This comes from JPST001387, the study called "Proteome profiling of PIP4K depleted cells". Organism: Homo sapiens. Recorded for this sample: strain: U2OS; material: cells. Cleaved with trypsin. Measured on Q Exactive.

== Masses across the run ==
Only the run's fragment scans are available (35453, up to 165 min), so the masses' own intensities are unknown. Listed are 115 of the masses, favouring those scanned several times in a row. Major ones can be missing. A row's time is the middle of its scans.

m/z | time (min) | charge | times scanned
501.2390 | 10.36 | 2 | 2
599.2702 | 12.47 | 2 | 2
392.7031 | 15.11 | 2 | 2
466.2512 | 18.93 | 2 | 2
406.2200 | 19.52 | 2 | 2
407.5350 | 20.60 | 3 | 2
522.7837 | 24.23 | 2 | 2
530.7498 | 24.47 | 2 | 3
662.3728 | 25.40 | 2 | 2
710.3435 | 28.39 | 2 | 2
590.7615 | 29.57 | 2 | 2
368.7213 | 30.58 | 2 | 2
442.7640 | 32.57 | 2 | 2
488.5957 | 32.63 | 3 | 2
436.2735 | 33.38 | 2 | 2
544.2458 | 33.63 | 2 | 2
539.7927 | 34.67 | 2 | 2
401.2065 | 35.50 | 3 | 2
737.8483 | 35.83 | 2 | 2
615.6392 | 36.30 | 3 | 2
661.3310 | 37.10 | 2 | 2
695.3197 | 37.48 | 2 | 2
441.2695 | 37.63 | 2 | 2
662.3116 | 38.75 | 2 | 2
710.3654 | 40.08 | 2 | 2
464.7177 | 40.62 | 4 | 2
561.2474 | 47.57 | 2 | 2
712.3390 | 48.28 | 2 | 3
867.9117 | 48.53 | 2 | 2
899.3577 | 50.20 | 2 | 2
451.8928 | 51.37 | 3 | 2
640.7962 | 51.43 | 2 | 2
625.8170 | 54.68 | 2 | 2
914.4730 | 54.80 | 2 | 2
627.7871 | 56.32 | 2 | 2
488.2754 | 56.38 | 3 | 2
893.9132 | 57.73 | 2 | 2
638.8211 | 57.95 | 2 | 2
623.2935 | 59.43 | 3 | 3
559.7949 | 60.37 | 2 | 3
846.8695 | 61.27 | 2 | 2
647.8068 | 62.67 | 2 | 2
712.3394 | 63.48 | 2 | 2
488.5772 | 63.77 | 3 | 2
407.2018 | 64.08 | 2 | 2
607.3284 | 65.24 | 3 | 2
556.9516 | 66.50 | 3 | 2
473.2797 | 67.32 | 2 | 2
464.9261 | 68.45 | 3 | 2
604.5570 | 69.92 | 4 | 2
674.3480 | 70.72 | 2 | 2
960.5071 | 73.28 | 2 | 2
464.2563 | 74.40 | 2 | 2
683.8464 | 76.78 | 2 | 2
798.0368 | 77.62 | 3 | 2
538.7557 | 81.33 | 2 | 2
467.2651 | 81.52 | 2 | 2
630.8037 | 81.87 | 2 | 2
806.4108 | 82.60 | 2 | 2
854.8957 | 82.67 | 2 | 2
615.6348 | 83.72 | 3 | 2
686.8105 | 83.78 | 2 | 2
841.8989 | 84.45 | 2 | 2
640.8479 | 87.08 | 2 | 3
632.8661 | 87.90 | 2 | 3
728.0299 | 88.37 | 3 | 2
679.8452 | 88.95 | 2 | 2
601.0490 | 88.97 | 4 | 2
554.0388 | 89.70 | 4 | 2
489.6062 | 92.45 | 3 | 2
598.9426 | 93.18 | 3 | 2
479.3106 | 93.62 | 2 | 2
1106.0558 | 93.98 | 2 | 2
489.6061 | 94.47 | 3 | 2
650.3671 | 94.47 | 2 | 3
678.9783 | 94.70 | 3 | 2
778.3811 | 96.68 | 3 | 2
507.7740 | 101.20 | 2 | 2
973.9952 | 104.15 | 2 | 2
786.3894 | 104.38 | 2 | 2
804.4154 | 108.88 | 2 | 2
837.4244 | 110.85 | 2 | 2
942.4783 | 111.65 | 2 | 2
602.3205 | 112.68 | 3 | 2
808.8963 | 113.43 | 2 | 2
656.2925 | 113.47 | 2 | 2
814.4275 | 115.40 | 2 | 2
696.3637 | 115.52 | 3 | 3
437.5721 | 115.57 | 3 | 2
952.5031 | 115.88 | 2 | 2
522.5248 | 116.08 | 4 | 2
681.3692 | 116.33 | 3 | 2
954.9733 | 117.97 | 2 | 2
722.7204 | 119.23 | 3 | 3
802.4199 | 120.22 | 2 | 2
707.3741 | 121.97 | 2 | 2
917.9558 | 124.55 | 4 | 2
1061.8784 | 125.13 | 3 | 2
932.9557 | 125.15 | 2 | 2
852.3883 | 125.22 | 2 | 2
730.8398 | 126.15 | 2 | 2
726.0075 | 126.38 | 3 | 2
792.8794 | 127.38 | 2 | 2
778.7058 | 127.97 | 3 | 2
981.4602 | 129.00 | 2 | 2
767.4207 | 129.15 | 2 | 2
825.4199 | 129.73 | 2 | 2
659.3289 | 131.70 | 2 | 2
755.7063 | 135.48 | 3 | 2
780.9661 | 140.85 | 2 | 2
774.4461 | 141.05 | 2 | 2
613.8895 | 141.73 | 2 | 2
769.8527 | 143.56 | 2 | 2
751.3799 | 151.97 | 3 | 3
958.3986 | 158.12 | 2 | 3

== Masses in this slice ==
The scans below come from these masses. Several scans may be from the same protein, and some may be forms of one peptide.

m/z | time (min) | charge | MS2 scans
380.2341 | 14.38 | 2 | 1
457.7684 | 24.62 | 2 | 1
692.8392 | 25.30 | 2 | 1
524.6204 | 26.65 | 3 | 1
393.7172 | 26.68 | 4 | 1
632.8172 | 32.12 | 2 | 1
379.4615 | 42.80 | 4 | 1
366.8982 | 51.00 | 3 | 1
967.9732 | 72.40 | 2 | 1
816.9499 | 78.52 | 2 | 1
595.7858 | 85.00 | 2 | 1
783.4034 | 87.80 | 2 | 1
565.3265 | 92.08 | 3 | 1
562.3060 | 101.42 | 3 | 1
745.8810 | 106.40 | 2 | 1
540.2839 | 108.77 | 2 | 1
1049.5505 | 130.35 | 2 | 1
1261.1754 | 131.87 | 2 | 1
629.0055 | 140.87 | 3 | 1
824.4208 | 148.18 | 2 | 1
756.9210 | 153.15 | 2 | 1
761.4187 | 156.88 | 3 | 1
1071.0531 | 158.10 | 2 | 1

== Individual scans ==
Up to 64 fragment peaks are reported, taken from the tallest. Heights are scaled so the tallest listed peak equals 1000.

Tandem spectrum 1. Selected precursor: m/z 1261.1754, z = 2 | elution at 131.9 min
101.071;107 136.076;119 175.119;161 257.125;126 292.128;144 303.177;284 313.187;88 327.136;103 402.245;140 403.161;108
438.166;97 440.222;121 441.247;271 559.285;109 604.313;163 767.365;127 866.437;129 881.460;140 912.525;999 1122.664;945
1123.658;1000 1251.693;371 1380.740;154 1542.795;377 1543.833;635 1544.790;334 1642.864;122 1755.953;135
Best hit: LAQQYYLVYQEPIPTAQLVQR - very strong
Source protein: Proteasome subunit alpha type-2 (PSMA2, P25787)
Interpreted peaks:
175.119 → y1 +R
303.177 → y2 +Q
402.245 → y3 +V
912.525 → y8
1122.664 → y10 +PI
1251.693 → y11 +E
313.187 → b3 +LAQ
441.247 → b4 +Q
604.313 → b5 +Y
767.365 → b6 +Y
257.125 → internal QQ
292.128 → internal QY
327.136 → internal YY
101.071 → immonium Q
136.076 → immonium Y
1123.658 → y10 isotope

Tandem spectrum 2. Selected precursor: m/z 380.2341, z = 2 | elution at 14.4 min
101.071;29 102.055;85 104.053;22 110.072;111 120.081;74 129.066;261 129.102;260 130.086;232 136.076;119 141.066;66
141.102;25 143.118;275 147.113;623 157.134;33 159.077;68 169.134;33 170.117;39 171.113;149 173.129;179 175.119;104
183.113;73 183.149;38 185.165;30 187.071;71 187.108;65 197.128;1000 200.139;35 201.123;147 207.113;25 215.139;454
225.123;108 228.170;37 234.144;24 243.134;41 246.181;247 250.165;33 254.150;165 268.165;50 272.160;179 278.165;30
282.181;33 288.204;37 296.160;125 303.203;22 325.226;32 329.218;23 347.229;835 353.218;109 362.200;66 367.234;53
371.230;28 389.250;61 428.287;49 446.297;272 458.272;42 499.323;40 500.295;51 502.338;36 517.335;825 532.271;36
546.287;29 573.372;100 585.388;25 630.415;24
Best hit: EIAVTVK - very strong
Source protein: T-complex protein 1 subunit eta (CCT7, Q99832) (or a close relative)
Interpreted peaks:
147.113 → y1 +K
246.181 → y2 +V
347.229 → y3 +T
446.297 → y4 +V
517.335 → y5 +A
630.415 → y6 +I
243.134 → b2 +EI
129.102 → y1-H2O
130.086 → y1-NH3
228.170 → y2-H2O
329.218 → y3-H2O
428.287 → y4-H2O
499.323 → y5-H2O
250.165 → y5-H2O++
225.123 → b2-H2O
296.160 → b3-H2O
102.055 → a1
215.139 → a2
371.230 → p-H2O++
143.118 → internal AV-CO
171.113 → internal AV
173.129 → internal VT-CO
183.113 → internal VT-H2O
201.123 → internal VT
254.150 → internal AVT-H2O
272.160 → internal AVT

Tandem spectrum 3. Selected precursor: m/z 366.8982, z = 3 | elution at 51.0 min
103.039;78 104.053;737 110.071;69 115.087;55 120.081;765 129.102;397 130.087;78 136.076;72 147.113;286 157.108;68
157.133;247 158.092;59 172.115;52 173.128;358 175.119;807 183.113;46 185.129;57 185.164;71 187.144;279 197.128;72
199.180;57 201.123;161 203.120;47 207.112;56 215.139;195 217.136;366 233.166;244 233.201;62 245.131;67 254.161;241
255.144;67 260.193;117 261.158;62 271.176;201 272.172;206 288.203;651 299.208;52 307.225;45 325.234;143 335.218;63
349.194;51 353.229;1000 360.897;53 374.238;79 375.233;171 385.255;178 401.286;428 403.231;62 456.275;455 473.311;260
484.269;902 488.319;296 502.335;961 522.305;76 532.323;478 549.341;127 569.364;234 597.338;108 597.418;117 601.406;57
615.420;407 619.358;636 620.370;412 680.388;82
Best hit: RPVMLTLLR - very strong
Source protein: E3 ubiquitin-protein ligase HUWE1 (HUWE1, Q7Z6Z7)
Interpreted peaks:
175.119 → y1 +R
288.203 → y2 +L
401.286 → y3 +L
502.335 → y4 +T
615.420 → y5 +L
254.161 → b2 +RP
353.229 → b3 +V
484.269 → b4 +M
157.108 → y1-H2O
158.092 → y1-NH3
271.176 → y2-NH3
299.208 → y5-H2O++
335.218 → b3-H2O
680.388 → b6-H2O
325.234 → a3
456.275 → a4
360.897 → p-H2O+++
187.144 → internal LT-CO
197.128 → internal PV
215.139 → internal LT
217.136 → internal ML-CO
245.131 → internal ML
104.053 → immonium M

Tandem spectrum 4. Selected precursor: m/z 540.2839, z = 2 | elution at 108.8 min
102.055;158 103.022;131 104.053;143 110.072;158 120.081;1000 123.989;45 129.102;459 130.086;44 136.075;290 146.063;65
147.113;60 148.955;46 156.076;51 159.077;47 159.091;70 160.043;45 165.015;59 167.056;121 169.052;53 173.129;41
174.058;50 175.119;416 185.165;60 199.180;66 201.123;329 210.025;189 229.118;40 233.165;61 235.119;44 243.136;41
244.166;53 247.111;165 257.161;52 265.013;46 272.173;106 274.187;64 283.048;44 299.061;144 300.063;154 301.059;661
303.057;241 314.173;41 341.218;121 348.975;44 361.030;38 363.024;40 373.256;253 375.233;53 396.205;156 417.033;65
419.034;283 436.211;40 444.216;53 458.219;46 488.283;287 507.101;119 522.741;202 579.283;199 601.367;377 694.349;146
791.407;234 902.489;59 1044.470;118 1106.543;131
Best hit: not identified

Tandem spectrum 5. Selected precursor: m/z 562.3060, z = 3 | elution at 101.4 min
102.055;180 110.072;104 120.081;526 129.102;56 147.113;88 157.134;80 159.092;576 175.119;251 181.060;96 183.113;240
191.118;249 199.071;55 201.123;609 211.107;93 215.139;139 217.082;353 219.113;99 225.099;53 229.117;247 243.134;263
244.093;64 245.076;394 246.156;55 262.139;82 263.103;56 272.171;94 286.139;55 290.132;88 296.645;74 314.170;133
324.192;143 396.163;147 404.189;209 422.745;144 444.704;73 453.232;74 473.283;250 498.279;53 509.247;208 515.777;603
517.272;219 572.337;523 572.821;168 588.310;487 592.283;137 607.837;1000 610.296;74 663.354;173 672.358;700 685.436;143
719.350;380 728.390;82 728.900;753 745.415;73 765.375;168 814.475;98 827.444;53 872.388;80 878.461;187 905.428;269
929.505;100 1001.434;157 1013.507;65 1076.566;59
Best hit: EVLEALGEVMVSRPR - very strong
Source protein: ATP-binding cassette sub-family F member 1 (ABCF1, Q8NE71)
Interpreted peaks:
175.119 → y1 +R
272.171 → y2 +P
745.415 → y6
422.745 → y7++ +V
515.777 → y9++ +GE
607.837 → y11++ +AL
672.358 → y12++ +E
728.900 → y13++ +L
229.117 → b2 +EV
498.279 → y4-NH3
728.390 → y6-NH3
663.354 → y12-H2O++
211.107 → b2-H2O
324.192 → b3-H2O
453.232 → b4-H2O
102.055 → a1
201.123 → a2
286.139 → internal GEV
314.170 → internal LEA

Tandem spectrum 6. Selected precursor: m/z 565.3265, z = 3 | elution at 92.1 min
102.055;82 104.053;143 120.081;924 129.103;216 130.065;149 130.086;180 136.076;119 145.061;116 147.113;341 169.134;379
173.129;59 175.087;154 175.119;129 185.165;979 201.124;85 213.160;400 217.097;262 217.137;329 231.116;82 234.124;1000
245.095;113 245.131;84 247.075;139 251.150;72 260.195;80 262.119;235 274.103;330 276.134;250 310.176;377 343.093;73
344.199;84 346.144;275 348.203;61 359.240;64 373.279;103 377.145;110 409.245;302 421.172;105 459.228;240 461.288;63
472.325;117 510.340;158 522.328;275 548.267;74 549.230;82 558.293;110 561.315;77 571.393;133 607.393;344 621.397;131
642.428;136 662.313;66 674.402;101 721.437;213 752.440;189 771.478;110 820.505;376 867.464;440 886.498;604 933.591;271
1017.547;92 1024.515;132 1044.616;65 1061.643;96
Best hit: VLSGEFQIVNPHLLK - very strong
Source protein: Ribonucleoside-diphosphate reductase large subunit (RRM1, P23921)
Interpreted peaks:
147.113 → y1 +K
260.195 → y2 +L
373.279 → y3 +L
510.340 → y4 +H
607.393 → y5 +P
721.437 → y6 +N
820.505 → y7 +V
933.591 → y8 +I
1061.643 → y9 +Q
213.160 → b2 +VL
129.103 → y1-H2O
130.086 → y1-NH3
1044.616 → y9-NH3
185.165 → a2
274.103 → internal SGE
348.203 → internal PHL
421.172 → internal SGEF
461.288 → internal PHLL
102.055 → immonium E
120.081 → immonium F
Likely interfering peptide: NFDMVIVYK (2+), giving b2 262.119, y2 310.176, b3 377.145, y3 409.245, y4 522.328, y5 621.397, y6 752.440, y7 867.464

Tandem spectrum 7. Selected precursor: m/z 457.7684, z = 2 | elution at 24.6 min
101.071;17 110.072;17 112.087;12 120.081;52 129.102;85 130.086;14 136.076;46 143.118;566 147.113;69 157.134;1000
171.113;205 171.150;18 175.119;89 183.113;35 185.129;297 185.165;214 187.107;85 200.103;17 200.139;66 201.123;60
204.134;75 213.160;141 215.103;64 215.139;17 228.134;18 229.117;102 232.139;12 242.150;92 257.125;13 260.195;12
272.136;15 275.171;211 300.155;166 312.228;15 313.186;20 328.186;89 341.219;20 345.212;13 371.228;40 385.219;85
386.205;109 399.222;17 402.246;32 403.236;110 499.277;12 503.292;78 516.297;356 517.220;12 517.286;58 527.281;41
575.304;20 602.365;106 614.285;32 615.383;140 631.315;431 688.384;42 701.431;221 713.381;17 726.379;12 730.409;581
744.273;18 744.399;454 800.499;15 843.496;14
Best hit: ALDVIQAGK - very strong
Source protein: DnaJ homolog subfamily C member 8 (DNAJC8, O75937)
Interpreted peaks:
147.113 → y1 +K
204.134 → y2 +G
275.171 → y3 +A
615.383 → y6 +VIQ
730.409 → y7 +D
843.496 → y8 +L
185.129 → b2 +AL
300.155 → b3 +D
399.222 → b4 +V
129.102 → y1-H2O
130.086 → y1-NH3
187.107 → y2-NH3
385.219 → y4-H2O
386.205 → y4-NH3
713.381 → y7-NH3
157.134 → a2
371.228 → a4
185.165 → internal VI-CO
200.103 → internal QA
201.123 → internal LD-CO
213.160 → internal VI
215.103 → internal DV
229.117 → internal LD
242.150 → internal IQ
257.125 → internal QAG
313.186 → internal IQA
328.186 → internal LDV
341.219 → internal VIQ
101.071 → immonium Q

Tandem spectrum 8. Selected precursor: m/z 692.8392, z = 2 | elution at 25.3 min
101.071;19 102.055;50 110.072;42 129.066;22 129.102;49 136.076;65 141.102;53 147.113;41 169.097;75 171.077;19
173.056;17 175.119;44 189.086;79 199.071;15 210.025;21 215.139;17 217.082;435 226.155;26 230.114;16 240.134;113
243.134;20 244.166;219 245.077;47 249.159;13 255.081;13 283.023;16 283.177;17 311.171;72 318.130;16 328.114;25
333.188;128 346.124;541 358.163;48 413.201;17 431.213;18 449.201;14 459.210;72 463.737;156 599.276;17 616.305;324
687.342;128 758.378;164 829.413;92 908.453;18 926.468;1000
Best hit: none found

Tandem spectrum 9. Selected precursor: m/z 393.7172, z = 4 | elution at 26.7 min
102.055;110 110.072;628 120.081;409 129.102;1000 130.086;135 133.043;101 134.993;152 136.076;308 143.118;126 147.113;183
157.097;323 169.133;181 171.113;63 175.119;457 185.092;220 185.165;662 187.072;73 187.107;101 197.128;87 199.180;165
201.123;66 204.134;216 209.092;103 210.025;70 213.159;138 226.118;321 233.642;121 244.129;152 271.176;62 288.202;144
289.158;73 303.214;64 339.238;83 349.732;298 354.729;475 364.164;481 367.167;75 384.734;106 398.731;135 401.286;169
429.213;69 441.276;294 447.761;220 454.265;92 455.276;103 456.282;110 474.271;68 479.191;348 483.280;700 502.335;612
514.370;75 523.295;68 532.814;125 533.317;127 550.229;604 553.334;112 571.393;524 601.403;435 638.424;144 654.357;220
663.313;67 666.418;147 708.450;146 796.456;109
Best hit: DKPLKDVIIADC[Carbamidomethyl]GK - very strong
Source protein: Peptidyl-prolyl cis-trans isomerase B (PPIB, P23284)
Interpreted peaks:
147.113 → y1 +K
204.134 → y2 +G
364.164 → y3 +C[Carbamidomethyl]
479.191 → y4 +D
550.229 → y5 +A
663.313 → y6 +I
244.129 → b2 +DK
454.265 → b4 +PL
796.456 → b7 +KDV
398.731 → b7++
455.276 → b8++ +I
129.102 → y1-H2O
130.086 → y1-NH3
187.107 → y2-NH3
226.118 → b2-H2O
339.238 → internal KPL
456.282 → internal LKDV
553.334 → internal PLKDV
666.418 → internal PLKDVI
133.043 → immonium C(cam)

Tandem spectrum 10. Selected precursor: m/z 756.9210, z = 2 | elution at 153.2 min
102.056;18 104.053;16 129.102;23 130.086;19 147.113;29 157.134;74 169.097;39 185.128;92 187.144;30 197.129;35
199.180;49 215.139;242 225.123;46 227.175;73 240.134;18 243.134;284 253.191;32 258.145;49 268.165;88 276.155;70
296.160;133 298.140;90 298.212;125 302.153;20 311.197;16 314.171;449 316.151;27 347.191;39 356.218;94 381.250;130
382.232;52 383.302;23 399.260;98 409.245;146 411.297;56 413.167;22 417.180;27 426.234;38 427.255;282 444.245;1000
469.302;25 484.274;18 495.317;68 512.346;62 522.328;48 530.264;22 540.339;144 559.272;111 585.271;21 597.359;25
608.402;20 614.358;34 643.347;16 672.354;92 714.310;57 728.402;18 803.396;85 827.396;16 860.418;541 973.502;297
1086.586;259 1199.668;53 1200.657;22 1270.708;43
Best hit: ELAILLGMLDPAEK - very strong
Source protein: Peroxiredoxin-6 (PRDX6, P30041)
Interpreted peaks:
147.113 → y1 +K
276.155 → y2 +E
347.191 → y3 +A
444.245 → y4 +P
559.272 → y5 +D
672.354 → y6 +L
803.396 → y7 +M
860.418 → y8 +G
973.502 → y9 +L
1086.586 → y10 +L
1199.668 → y11 +I
1270.708 → y12 +A
243.134 → b2 +EL
314.171 → b3 +A
427.255 → b4 +I
540.339 → b5 +L
129.102 → y1-H2O
130.086 → y1-NH3
258.145 → y2-H2O
426.234 → y4-H2O
225.123 → b2-H2O
296.160 → b3-H2O
409.245 → b4-H2O
522.328 → b5-H2O
102.056 → a1
215.139 → a2
399.260 → a4
512.346 → a5
157.134 → internal LA-CO
169.097 → internal PA
185.128 → internal LA
199.180 → internal IL-CO
227.175 → internal IL
298.140 → internal PAE
298.212 → internal LAI
302.153 → internal LGM
411.297 → internal LAIL
413.167 → internal DPAE
417.180 → internal GMLD
104.053 → immonium M

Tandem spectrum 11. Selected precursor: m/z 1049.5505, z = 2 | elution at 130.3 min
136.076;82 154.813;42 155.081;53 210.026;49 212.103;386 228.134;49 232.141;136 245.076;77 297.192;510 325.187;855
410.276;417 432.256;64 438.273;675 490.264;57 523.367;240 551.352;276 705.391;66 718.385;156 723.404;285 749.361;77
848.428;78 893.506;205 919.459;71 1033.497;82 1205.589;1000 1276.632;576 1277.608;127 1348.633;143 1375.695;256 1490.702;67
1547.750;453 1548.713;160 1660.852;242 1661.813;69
Best hit: PGGLLLGDVAPNFEANTTVGR - very strong
Source protein: Peroxiredoxin-6 (PRDX6, P30041)
Interpreted peaks:
232.141 → y2 +GR
432.256 → y4 +TV
718.385 → y7 +ANT
1205.589 → y11
1276.632 → y12 +A
1375.695 → y13 +V
1490.702 → y14 +D
1547.750 → y15 +G
1660.852 → y16 +L
155.081 → b2 +PG
212.103 → b3 +G
325.187 → b4 +L
438.273 → b5 +L
551.352 → b6 +L
723.404 → b8 +GD
893.506 → b10 +VA
705.391 → b8-H2O
297.192 → a4
410.276 → a5
228.134 → internal GGL

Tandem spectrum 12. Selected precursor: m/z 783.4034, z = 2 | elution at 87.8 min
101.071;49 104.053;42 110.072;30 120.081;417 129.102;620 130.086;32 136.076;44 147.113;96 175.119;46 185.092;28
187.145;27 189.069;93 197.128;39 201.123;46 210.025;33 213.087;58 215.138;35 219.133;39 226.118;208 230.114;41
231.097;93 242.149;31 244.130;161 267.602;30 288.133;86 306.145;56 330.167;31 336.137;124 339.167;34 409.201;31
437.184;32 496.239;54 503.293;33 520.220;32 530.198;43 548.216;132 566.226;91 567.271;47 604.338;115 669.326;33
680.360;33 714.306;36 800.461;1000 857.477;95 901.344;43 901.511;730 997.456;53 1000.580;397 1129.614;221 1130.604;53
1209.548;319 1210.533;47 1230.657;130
Best hit: MGFTEVTPVTGASLR - very strong
Source protein: Double-stranded RNA-specific adenosine deaminase (ADAR, P55265)
Interpreted peaks:
175.119 → y1 +R
503.293 → y5
604.338 → y6 +T
800.461 → y8 +PV
901.511 → y9 +T
1000.580 → y10 +V
1129.614 → y11 +E
1230.657 → y12 +T
189.069 → b2 +MG
336.137 → b3 +F
437.184 → b4 +T
566.226 → b5 +E
680.360 → y13-H2O++
548.216 → b5-H2O
197.128 → internal PV
201.123 → internal VT
213.087 → internal TE-H2O
230.114 → internal TGA
231.097 → internal TE
288.133 → internal GFT-H2O
306.145 → internal GFT
330.167 → internal TEV
104.053 → immonium M
120.081 → immonium F

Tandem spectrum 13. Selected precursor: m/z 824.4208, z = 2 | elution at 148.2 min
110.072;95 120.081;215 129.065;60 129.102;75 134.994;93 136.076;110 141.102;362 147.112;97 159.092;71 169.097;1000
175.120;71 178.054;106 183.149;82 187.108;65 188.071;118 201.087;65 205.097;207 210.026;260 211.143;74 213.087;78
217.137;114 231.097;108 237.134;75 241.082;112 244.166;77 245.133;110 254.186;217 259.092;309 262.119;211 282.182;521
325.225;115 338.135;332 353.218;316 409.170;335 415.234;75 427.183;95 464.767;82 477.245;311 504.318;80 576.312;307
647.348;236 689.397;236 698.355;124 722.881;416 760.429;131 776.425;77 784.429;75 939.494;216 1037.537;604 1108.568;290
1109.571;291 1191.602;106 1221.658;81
Best hit: EEPAIAPIEHVLSGW - very strong
Source protein: U3 small nucleolar RNA-associated protein 14 homolog A (UTP14A, Q9BVJ6)
Interpreted peaks:
205.097 → y1 +W
262.119 → y2 +G
698.355 → y6
1037.537 → y9 +PIE
1108.568 → y10 +A
1221.658 → y11 +I
259.092 → b2 +EE
427.183 → b4 +PA
241.082 → b2-H2O
338.135 → b3-H2O
409.170 → b4-H2O
231.097 → a2
282.182 → internal PAI
353.218 → internal PAIA
477.245 → internal PIEH
576.312 → internal PIEHV
689.397 → internal PIEHVL
110.072 → immonium H
159.092 → immonium W
1109.571 → y10 isotope

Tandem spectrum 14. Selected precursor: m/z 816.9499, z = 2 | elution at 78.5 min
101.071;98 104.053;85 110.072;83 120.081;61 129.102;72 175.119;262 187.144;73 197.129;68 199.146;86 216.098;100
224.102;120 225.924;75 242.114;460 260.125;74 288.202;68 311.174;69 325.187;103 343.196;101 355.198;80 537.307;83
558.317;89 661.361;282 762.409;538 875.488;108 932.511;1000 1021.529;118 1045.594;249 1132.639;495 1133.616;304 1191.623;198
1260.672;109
Best hit: GTTLQSLGLTGGSATIR - very strong
Source protein: Tether containing UBX domain for GLUT4 (ASPSCR1, Q9BZE9)
Interpreted peaks:
175.119 → y1 +R
288.202 → y2 +I
661.361 → y7
762.409 → y8 +T
875.488 → y9 +L
932.511 → y10 +G
1045.594 → y11 +L
1132.639 → y12 +S
1260.672 → y13 +Q
260.125 → b3 +GTT
558.317 → y12-NH3++
242.114 → b3-H2O
355.198 → b4-H2O
216.098 → internal QS
325.187 → internal TLQ-H2O
343.196 → internal TLQ
101.071 → immonium Q

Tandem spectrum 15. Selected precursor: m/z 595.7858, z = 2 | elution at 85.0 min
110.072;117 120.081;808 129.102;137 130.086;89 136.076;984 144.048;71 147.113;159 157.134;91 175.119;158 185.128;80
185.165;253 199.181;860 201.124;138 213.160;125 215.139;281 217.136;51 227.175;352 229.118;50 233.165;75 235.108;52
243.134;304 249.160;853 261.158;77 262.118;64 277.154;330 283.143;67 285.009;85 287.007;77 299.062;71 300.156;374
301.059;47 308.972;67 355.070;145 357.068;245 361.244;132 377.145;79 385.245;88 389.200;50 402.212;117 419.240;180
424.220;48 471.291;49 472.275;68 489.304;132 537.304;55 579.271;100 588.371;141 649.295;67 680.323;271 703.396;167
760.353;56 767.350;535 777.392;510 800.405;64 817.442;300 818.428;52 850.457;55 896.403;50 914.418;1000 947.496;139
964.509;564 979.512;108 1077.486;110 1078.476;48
Best hit: LYFSTC[Carbamidomethyl]PFR - very strong
Source protein: Nuclear pore complex protein Nup155 (NUP155, O75694)
Interpreted peaks:
175.119 → y1 +R
419.240 → y3 +PF
579.271 → y4 +C[Carbamidomethyl]
680.323 → y5 +T
767.350 → y6 +S
914.418 → y7 +F
1077.486 → y8 +Y
277.154 → b2 +LY
424.220 → b3 +F
402.212 → y3-NH3
896.403 → y7-H2O
249.160 → a2
235.108 → internal FS
120.081 → immonium F
136.076 → immonium Y
Likely interfering peptide: LLFNDVQTLK (2+), giving y1 147.113, b2 227.175, y3 361.244, y4 489.304, y5 588.371, y6 703.396, y7 817.442, y8 964.509

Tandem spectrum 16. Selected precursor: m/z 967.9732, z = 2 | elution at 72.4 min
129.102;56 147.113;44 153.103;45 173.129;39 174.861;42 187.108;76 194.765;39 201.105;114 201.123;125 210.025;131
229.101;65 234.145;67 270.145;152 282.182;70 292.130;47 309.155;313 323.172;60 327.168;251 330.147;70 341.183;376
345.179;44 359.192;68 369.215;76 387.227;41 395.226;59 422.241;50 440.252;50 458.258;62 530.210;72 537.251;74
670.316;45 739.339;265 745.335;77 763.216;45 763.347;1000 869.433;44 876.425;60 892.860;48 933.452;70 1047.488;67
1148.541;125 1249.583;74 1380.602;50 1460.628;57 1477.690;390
Best hit: VSLSAPMTTNGLPESTDSK - very strong
Source protein: Serine/threonine-protein phosphatase 4 regulatory subunit 2 (PPP4R2, Q9NY27)
Interpreted peaks:
147.113 → y1 +K
234.145 → y2 +S
537.251 → y5 +STD
763.347 → y7 +PE
876.425 → y8 +L
933.452 → y9 +G
1047.488 → y10 +N
1148.541 → y11 +T
1249.583 → y12 +T
1477.690 → y14 +PM
739.339 → y14++
187.108 → b2 +VS
387.227 → b4 +LS
458.258 → b5 +A
129.102 → y1-H2O
745.335 → y7-H2O
282.182 → b3-H2O
369.215 → b4-H2O
440.252 → b5-H2O
173.129 → internal SL-CO
201.105 → internal PM-CO
201.123 → internal SL
229.101 → internal PM
330.147 → internal PMT
359.192 → internal SLSA
530.210 → internal PESTD

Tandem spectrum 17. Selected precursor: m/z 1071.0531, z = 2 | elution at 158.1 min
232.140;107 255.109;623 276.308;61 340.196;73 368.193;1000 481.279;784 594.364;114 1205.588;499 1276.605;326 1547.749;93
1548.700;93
Best hit: [Carbamyl]-PGGLLLGDVAPNFEANTTVGR - weak
Source protein: Peroxiredoxin-6 (PRDX6, P30041), if the peptide is right
Interpreted peaks:
232.140 → y2 +GR
1205.588 → y11
1547.749 → y15
255.109 → b3 +[Carbamyl]-PGG
368.193 → b4 +L
481.279 → b5 +L
594.364 → b6 +L
340.196 → a4

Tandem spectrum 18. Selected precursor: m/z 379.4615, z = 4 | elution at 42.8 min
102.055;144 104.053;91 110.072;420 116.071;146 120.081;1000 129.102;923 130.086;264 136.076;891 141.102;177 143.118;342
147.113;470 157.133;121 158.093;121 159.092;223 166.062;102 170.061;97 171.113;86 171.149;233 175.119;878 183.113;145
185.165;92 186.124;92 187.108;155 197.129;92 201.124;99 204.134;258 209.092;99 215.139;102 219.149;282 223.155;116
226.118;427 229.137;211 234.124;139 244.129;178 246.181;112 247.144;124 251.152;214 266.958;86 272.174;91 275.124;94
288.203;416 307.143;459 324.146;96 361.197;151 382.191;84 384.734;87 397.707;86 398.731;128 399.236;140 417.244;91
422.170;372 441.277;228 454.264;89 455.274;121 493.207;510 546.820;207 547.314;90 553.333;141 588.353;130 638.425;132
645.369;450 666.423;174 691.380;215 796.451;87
Compared with scan 9, this peptide measures about 57.02 Da lighter. Shared peaks include scan 9's b2, b4, b7, b7++, b8++, y1 and y2. Moved by the same mass: scan 9's y3 to 307.143, y4 to 422.170, y5 to 493.207.
Best hit: DKPLKDVIIADCGK - very strong
Source protein: Peptidyl-prolyl cis-trans isomerase B (PPIB, P23284)
Interpreted peaks:
147.113 → y1 +K
204.134 → y2 +G
307.143 → y3 +C
422.170 → y4 +D
493.207 → y5 +A
244.129 → b2 +DK
454.264 → b4 +PL
796.451 → b7 +KDV
398.731 → b7++
455.274 → b8++ +I
129.102 → y1-H2O
130.086 → y1-NH3
186.124 → y2-H2O
187.108 → y2-NH3
226.118 → b2-H2O
553.333 → internal PLKDV
666.423 → internal PLKDVI

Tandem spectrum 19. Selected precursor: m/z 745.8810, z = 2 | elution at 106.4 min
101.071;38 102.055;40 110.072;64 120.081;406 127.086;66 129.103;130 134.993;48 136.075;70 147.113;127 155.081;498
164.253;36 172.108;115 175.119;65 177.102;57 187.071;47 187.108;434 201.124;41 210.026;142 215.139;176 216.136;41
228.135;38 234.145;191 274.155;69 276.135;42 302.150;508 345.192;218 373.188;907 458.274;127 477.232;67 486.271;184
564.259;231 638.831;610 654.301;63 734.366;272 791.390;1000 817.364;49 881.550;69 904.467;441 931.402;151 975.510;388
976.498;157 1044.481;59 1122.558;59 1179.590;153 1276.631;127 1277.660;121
Best hit: DVPGFAIGGLSGGESK - very strong
Source protein: Queuine tRNA-ribosyltransferase catalytic subunit 1 (QTRT1, Q9BXR0)
Interpreted peaks:
147.113 → y1 +K
234.145 → y2 +S
477.232 → y5 +GGE
564.259 → y6 +S
734.366 → y8 +GL
791.390 → y9 +G
904.467 → y10 +I
975.510 → y11 +A
1122.558 → y12 +F
1179.590 → y13 +G
1276.631 → y14 +P
638.831 → y14++
129.103 → y1-H2O
216.136 → y2-H2O
187.108 → a2
127.086 → internal PG-CO
155.081 → internal PG
187.071 → internal GE
201.124 → internal LS
228.135 → internal IGG
276.135 → internal GFA
302.150 → internal PGF
373.188 → internal PGFA
486.271 → internal PGFAI
102.055 → immonium E
120.081 → immonium F

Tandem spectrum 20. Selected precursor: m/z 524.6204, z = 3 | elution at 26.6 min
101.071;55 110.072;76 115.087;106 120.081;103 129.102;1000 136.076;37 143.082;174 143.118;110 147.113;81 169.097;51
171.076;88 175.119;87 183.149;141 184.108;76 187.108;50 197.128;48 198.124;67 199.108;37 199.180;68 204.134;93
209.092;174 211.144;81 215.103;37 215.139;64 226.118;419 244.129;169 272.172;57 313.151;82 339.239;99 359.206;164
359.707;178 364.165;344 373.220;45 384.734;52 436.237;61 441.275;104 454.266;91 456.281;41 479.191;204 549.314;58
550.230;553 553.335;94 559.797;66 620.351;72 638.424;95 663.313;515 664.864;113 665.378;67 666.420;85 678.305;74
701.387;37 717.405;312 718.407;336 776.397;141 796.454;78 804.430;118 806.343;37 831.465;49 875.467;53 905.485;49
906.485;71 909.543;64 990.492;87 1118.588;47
Same neutral mass as scan 9, at another charge and at about the same time. Recurring here: that scan's b4, b7, y1, y2, y3, y4, y5 and y6.
Best hit: DKPLKDVIIADC[Carbamidomethyl]GK - very strong
Source protein: Peptidyl-prolyl cis-trans isomerase B (PPIB, P23284)
Interpreted peaks:
147.113 → y1 +K
204.134 → y2 +G
364.165 → y3 +C[Carbamidomethyl]
479.191 → y4 +D
550.230 → y5 +A
663.313 → y6 +I
776.397 → y7 +I
875.467 → y8 +V
990.492 → y9 +D
1118.588 → y10 +K
559.797 → y10++
664.864 → y12++ +PL
244.129 → b2 +DK
454.266 → b4 +PL
796.454 → b7 +KDV
909.543 → b8 +I
129.102 → y1-H2O
187.108 → y2-NH3
226.118 → b2-H2O
339.239 → internal KPL
456.281 → internal LKDV
553.335 → internal PLKDV
666.420 → internal PLKDVI

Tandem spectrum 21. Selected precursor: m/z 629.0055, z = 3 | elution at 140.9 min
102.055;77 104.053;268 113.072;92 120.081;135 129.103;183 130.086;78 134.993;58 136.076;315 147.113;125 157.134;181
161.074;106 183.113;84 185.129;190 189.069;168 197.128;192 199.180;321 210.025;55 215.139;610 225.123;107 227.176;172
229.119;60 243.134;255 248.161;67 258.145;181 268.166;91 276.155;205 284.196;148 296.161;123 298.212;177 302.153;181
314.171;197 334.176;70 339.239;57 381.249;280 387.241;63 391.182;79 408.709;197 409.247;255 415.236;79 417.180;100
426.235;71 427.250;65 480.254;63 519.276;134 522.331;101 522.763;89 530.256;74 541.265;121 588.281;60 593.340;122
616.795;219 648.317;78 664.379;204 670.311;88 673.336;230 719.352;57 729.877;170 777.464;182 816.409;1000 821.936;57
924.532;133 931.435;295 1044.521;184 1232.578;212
Relative to scan 10, the neutral mass is about 372.17 Da heavier. The peaks in common include that scan's b2, b3, b4, y1 and y2. Moved by the same mass: that scan's y3 to 719.352 (y6 here), y4 to 816.409 (y7 here), y5 to 931.435 (y8 here), y6 to 1044.521 (y9 here), y8 to 1232.578 (y11 here).
Best hit: ELAILLGMLDPAEKDEK - very strong
Source protein: Peroxiredoxin-6 (PRDX6, P30041)
Interpreted peaks:
147.113 → y1 +K
276.155 → y2 +E
391.182 → y3 +D
519.276 → y4 +K
648.317 → y5 +E
719.352 → y6 +A
816.409 → y7 +P
408.709 → y7++
931.435 → y8 +D
1044.521 → y9 +L
522.763 → y9++
588.281 → y10++ +M
1232.578 → y11 +G
616.795 → y11++
673.336 → y12++ +L
729.877 → y13++ +L
821.936 → y15++ +AI
243.134 → b2 +EL
314.171 → b3 +A
427.250 → b4 +I
129.103 → y1-H2O
130.086 → y1-NH3
258.145 → y2-H2O
225.123 → b2-H2O
296.161 → b3-H2O
409.247 → b4-H2O
522.331 → b5-H2O
102.055 → a1
215.139 → a2
157.134 → internal LA-CO
161.074 → internal GM-CO
185.129 → internal LA
189.069 → internal GM
199.180 → internal IL-CO
227.176 → internal IL
229.119 → internal LD
284.196 → internal LLG
298.212 → internal LAI
302.153 → internal LGM
415.236 → internal LLGM
417.180 → internal GMLD
426.235 → internal PAEK
104.053 → immonium M

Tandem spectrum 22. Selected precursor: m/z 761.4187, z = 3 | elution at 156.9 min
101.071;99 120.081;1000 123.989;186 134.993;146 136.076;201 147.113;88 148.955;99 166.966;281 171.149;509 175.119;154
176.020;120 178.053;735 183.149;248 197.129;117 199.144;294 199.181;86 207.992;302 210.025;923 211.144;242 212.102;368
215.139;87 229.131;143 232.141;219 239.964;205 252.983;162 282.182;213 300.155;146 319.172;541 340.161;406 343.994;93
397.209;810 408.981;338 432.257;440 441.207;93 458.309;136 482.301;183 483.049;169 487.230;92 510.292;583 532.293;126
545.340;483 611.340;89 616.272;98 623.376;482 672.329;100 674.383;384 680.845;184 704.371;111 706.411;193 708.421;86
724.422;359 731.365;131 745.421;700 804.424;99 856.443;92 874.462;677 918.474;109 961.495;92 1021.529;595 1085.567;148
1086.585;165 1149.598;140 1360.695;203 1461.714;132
Best hit: VVPLADIITPNQFEAELLSGR - very strong
Source protein: Pyridoxal kinase (PDXK, O00764)
Interpreted peaks:
175.119 → y1 +R
232.141 → y2 +G
319.172 → y3 +S
432.257 → y4 +L
545.340 → y5 +L
674.383 → y6 +E
745.421 → y7 +A
874.462 → y8 +E
1021.529 → y9 +F
1149.598 → y10 +Q
1360.695 → y12 +PN
680.845 → y12++
731.365 → y13++ +T
199.144 → b2 +VV
708.421 → b7
672.329 → y12-NH3++
171.149 → a2
183.149 → internal PL-CO
197.129 → internal VP
211.144 → internal PL
212.102 → internal PN
215.139 → internal IT
282.182 → internal PLA
300.155 → internal LAD
340.161 → internal PNQ
397.209 → internal PLAD
441.207 → internal TPNQ
487.230 → internal PNQF
510.292 → internal PLADI
616.272 → internal PNQFE
623.376 → internal PLADII
101.071 → immonium Q
120.081 → immonium F

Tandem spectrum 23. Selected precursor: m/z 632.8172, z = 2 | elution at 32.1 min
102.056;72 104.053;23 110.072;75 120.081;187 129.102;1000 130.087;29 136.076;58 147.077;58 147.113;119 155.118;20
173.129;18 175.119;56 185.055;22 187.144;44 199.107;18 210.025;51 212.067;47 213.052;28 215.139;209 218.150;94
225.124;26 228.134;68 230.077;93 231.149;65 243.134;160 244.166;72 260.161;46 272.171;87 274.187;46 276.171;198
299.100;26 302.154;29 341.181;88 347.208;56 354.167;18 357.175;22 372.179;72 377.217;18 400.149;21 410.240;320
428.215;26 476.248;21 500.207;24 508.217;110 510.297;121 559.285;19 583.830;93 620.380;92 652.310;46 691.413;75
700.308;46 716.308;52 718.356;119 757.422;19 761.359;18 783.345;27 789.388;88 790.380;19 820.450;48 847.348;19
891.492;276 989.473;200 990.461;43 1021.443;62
Best hit: no confident match

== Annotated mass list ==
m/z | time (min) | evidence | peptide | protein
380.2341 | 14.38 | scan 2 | EIAVTVK | CCT7 (or a close relative)
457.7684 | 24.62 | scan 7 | ALDVIQAGK | DNAJC8
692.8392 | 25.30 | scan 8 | unassigned | -
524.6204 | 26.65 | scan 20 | DKPLKDVIIADC[Carbamidomethyl]GK | PPIB
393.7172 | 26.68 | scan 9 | DKPLKDVIIADC[Carbamidomethyl]GK | PPIB
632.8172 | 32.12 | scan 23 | unassigned | -
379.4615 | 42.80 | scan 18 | DKPLKDVIIADCGK | PPIB
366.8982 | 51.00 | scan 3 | RPVMLTLLR | HUWE1
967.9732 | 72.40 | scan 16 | VSLSAPMTTNGLPESTDSK | PPP4R2
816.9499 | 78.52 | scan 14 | GTTLQSLGLTGGSATIR | ASPSCR1
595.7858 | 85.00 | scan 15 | LYFSTC[Carbamidomethyl]PFR | NUP155
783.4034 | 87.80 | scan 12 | MGFTEVTPVTGASLR | ADAR
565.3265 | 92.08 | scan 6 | VLSGEFQIVNPHLLK | RRM1
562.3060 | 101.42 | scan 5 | EVLEALGEVMVSRPR | ABCF1
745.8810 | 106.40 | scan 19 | DVPGFAIGGLSGGESK | QTRT1
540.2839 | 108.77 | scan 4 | unassigned | -
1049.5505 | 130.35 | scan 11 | PGGLLLGDVAPNFEANTTVGR | PRDX6
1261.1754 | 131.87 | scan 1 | LAQQYYLVYQEPIPTAQLVQR | PSMA2
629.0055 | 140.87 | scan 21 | ELAILLGMLDPAEKDEK | PRDX6
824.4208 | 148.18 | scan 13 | EEPAIAPIEHVLSGW | UTP14A
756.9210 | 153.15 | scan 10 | ELAILLGMLDPAEK | PRDX6
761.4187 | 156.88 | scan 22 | VVPLADIITPNQFEAELLSGR | PDXK
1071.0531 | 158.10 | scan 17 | [Carbamyl]-PGGLLLGDVAPNFEANTTVGR (only a guess) | PRDX6, if the peptide is right

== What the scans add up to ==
- Scans 10, 11 and 21: 3 peptides of Peroxiredoxin-6 (PRDX6, P30041). These scans cover residues 2-22 and 109-125 of its 224 residues. Scan 17 may belong here too.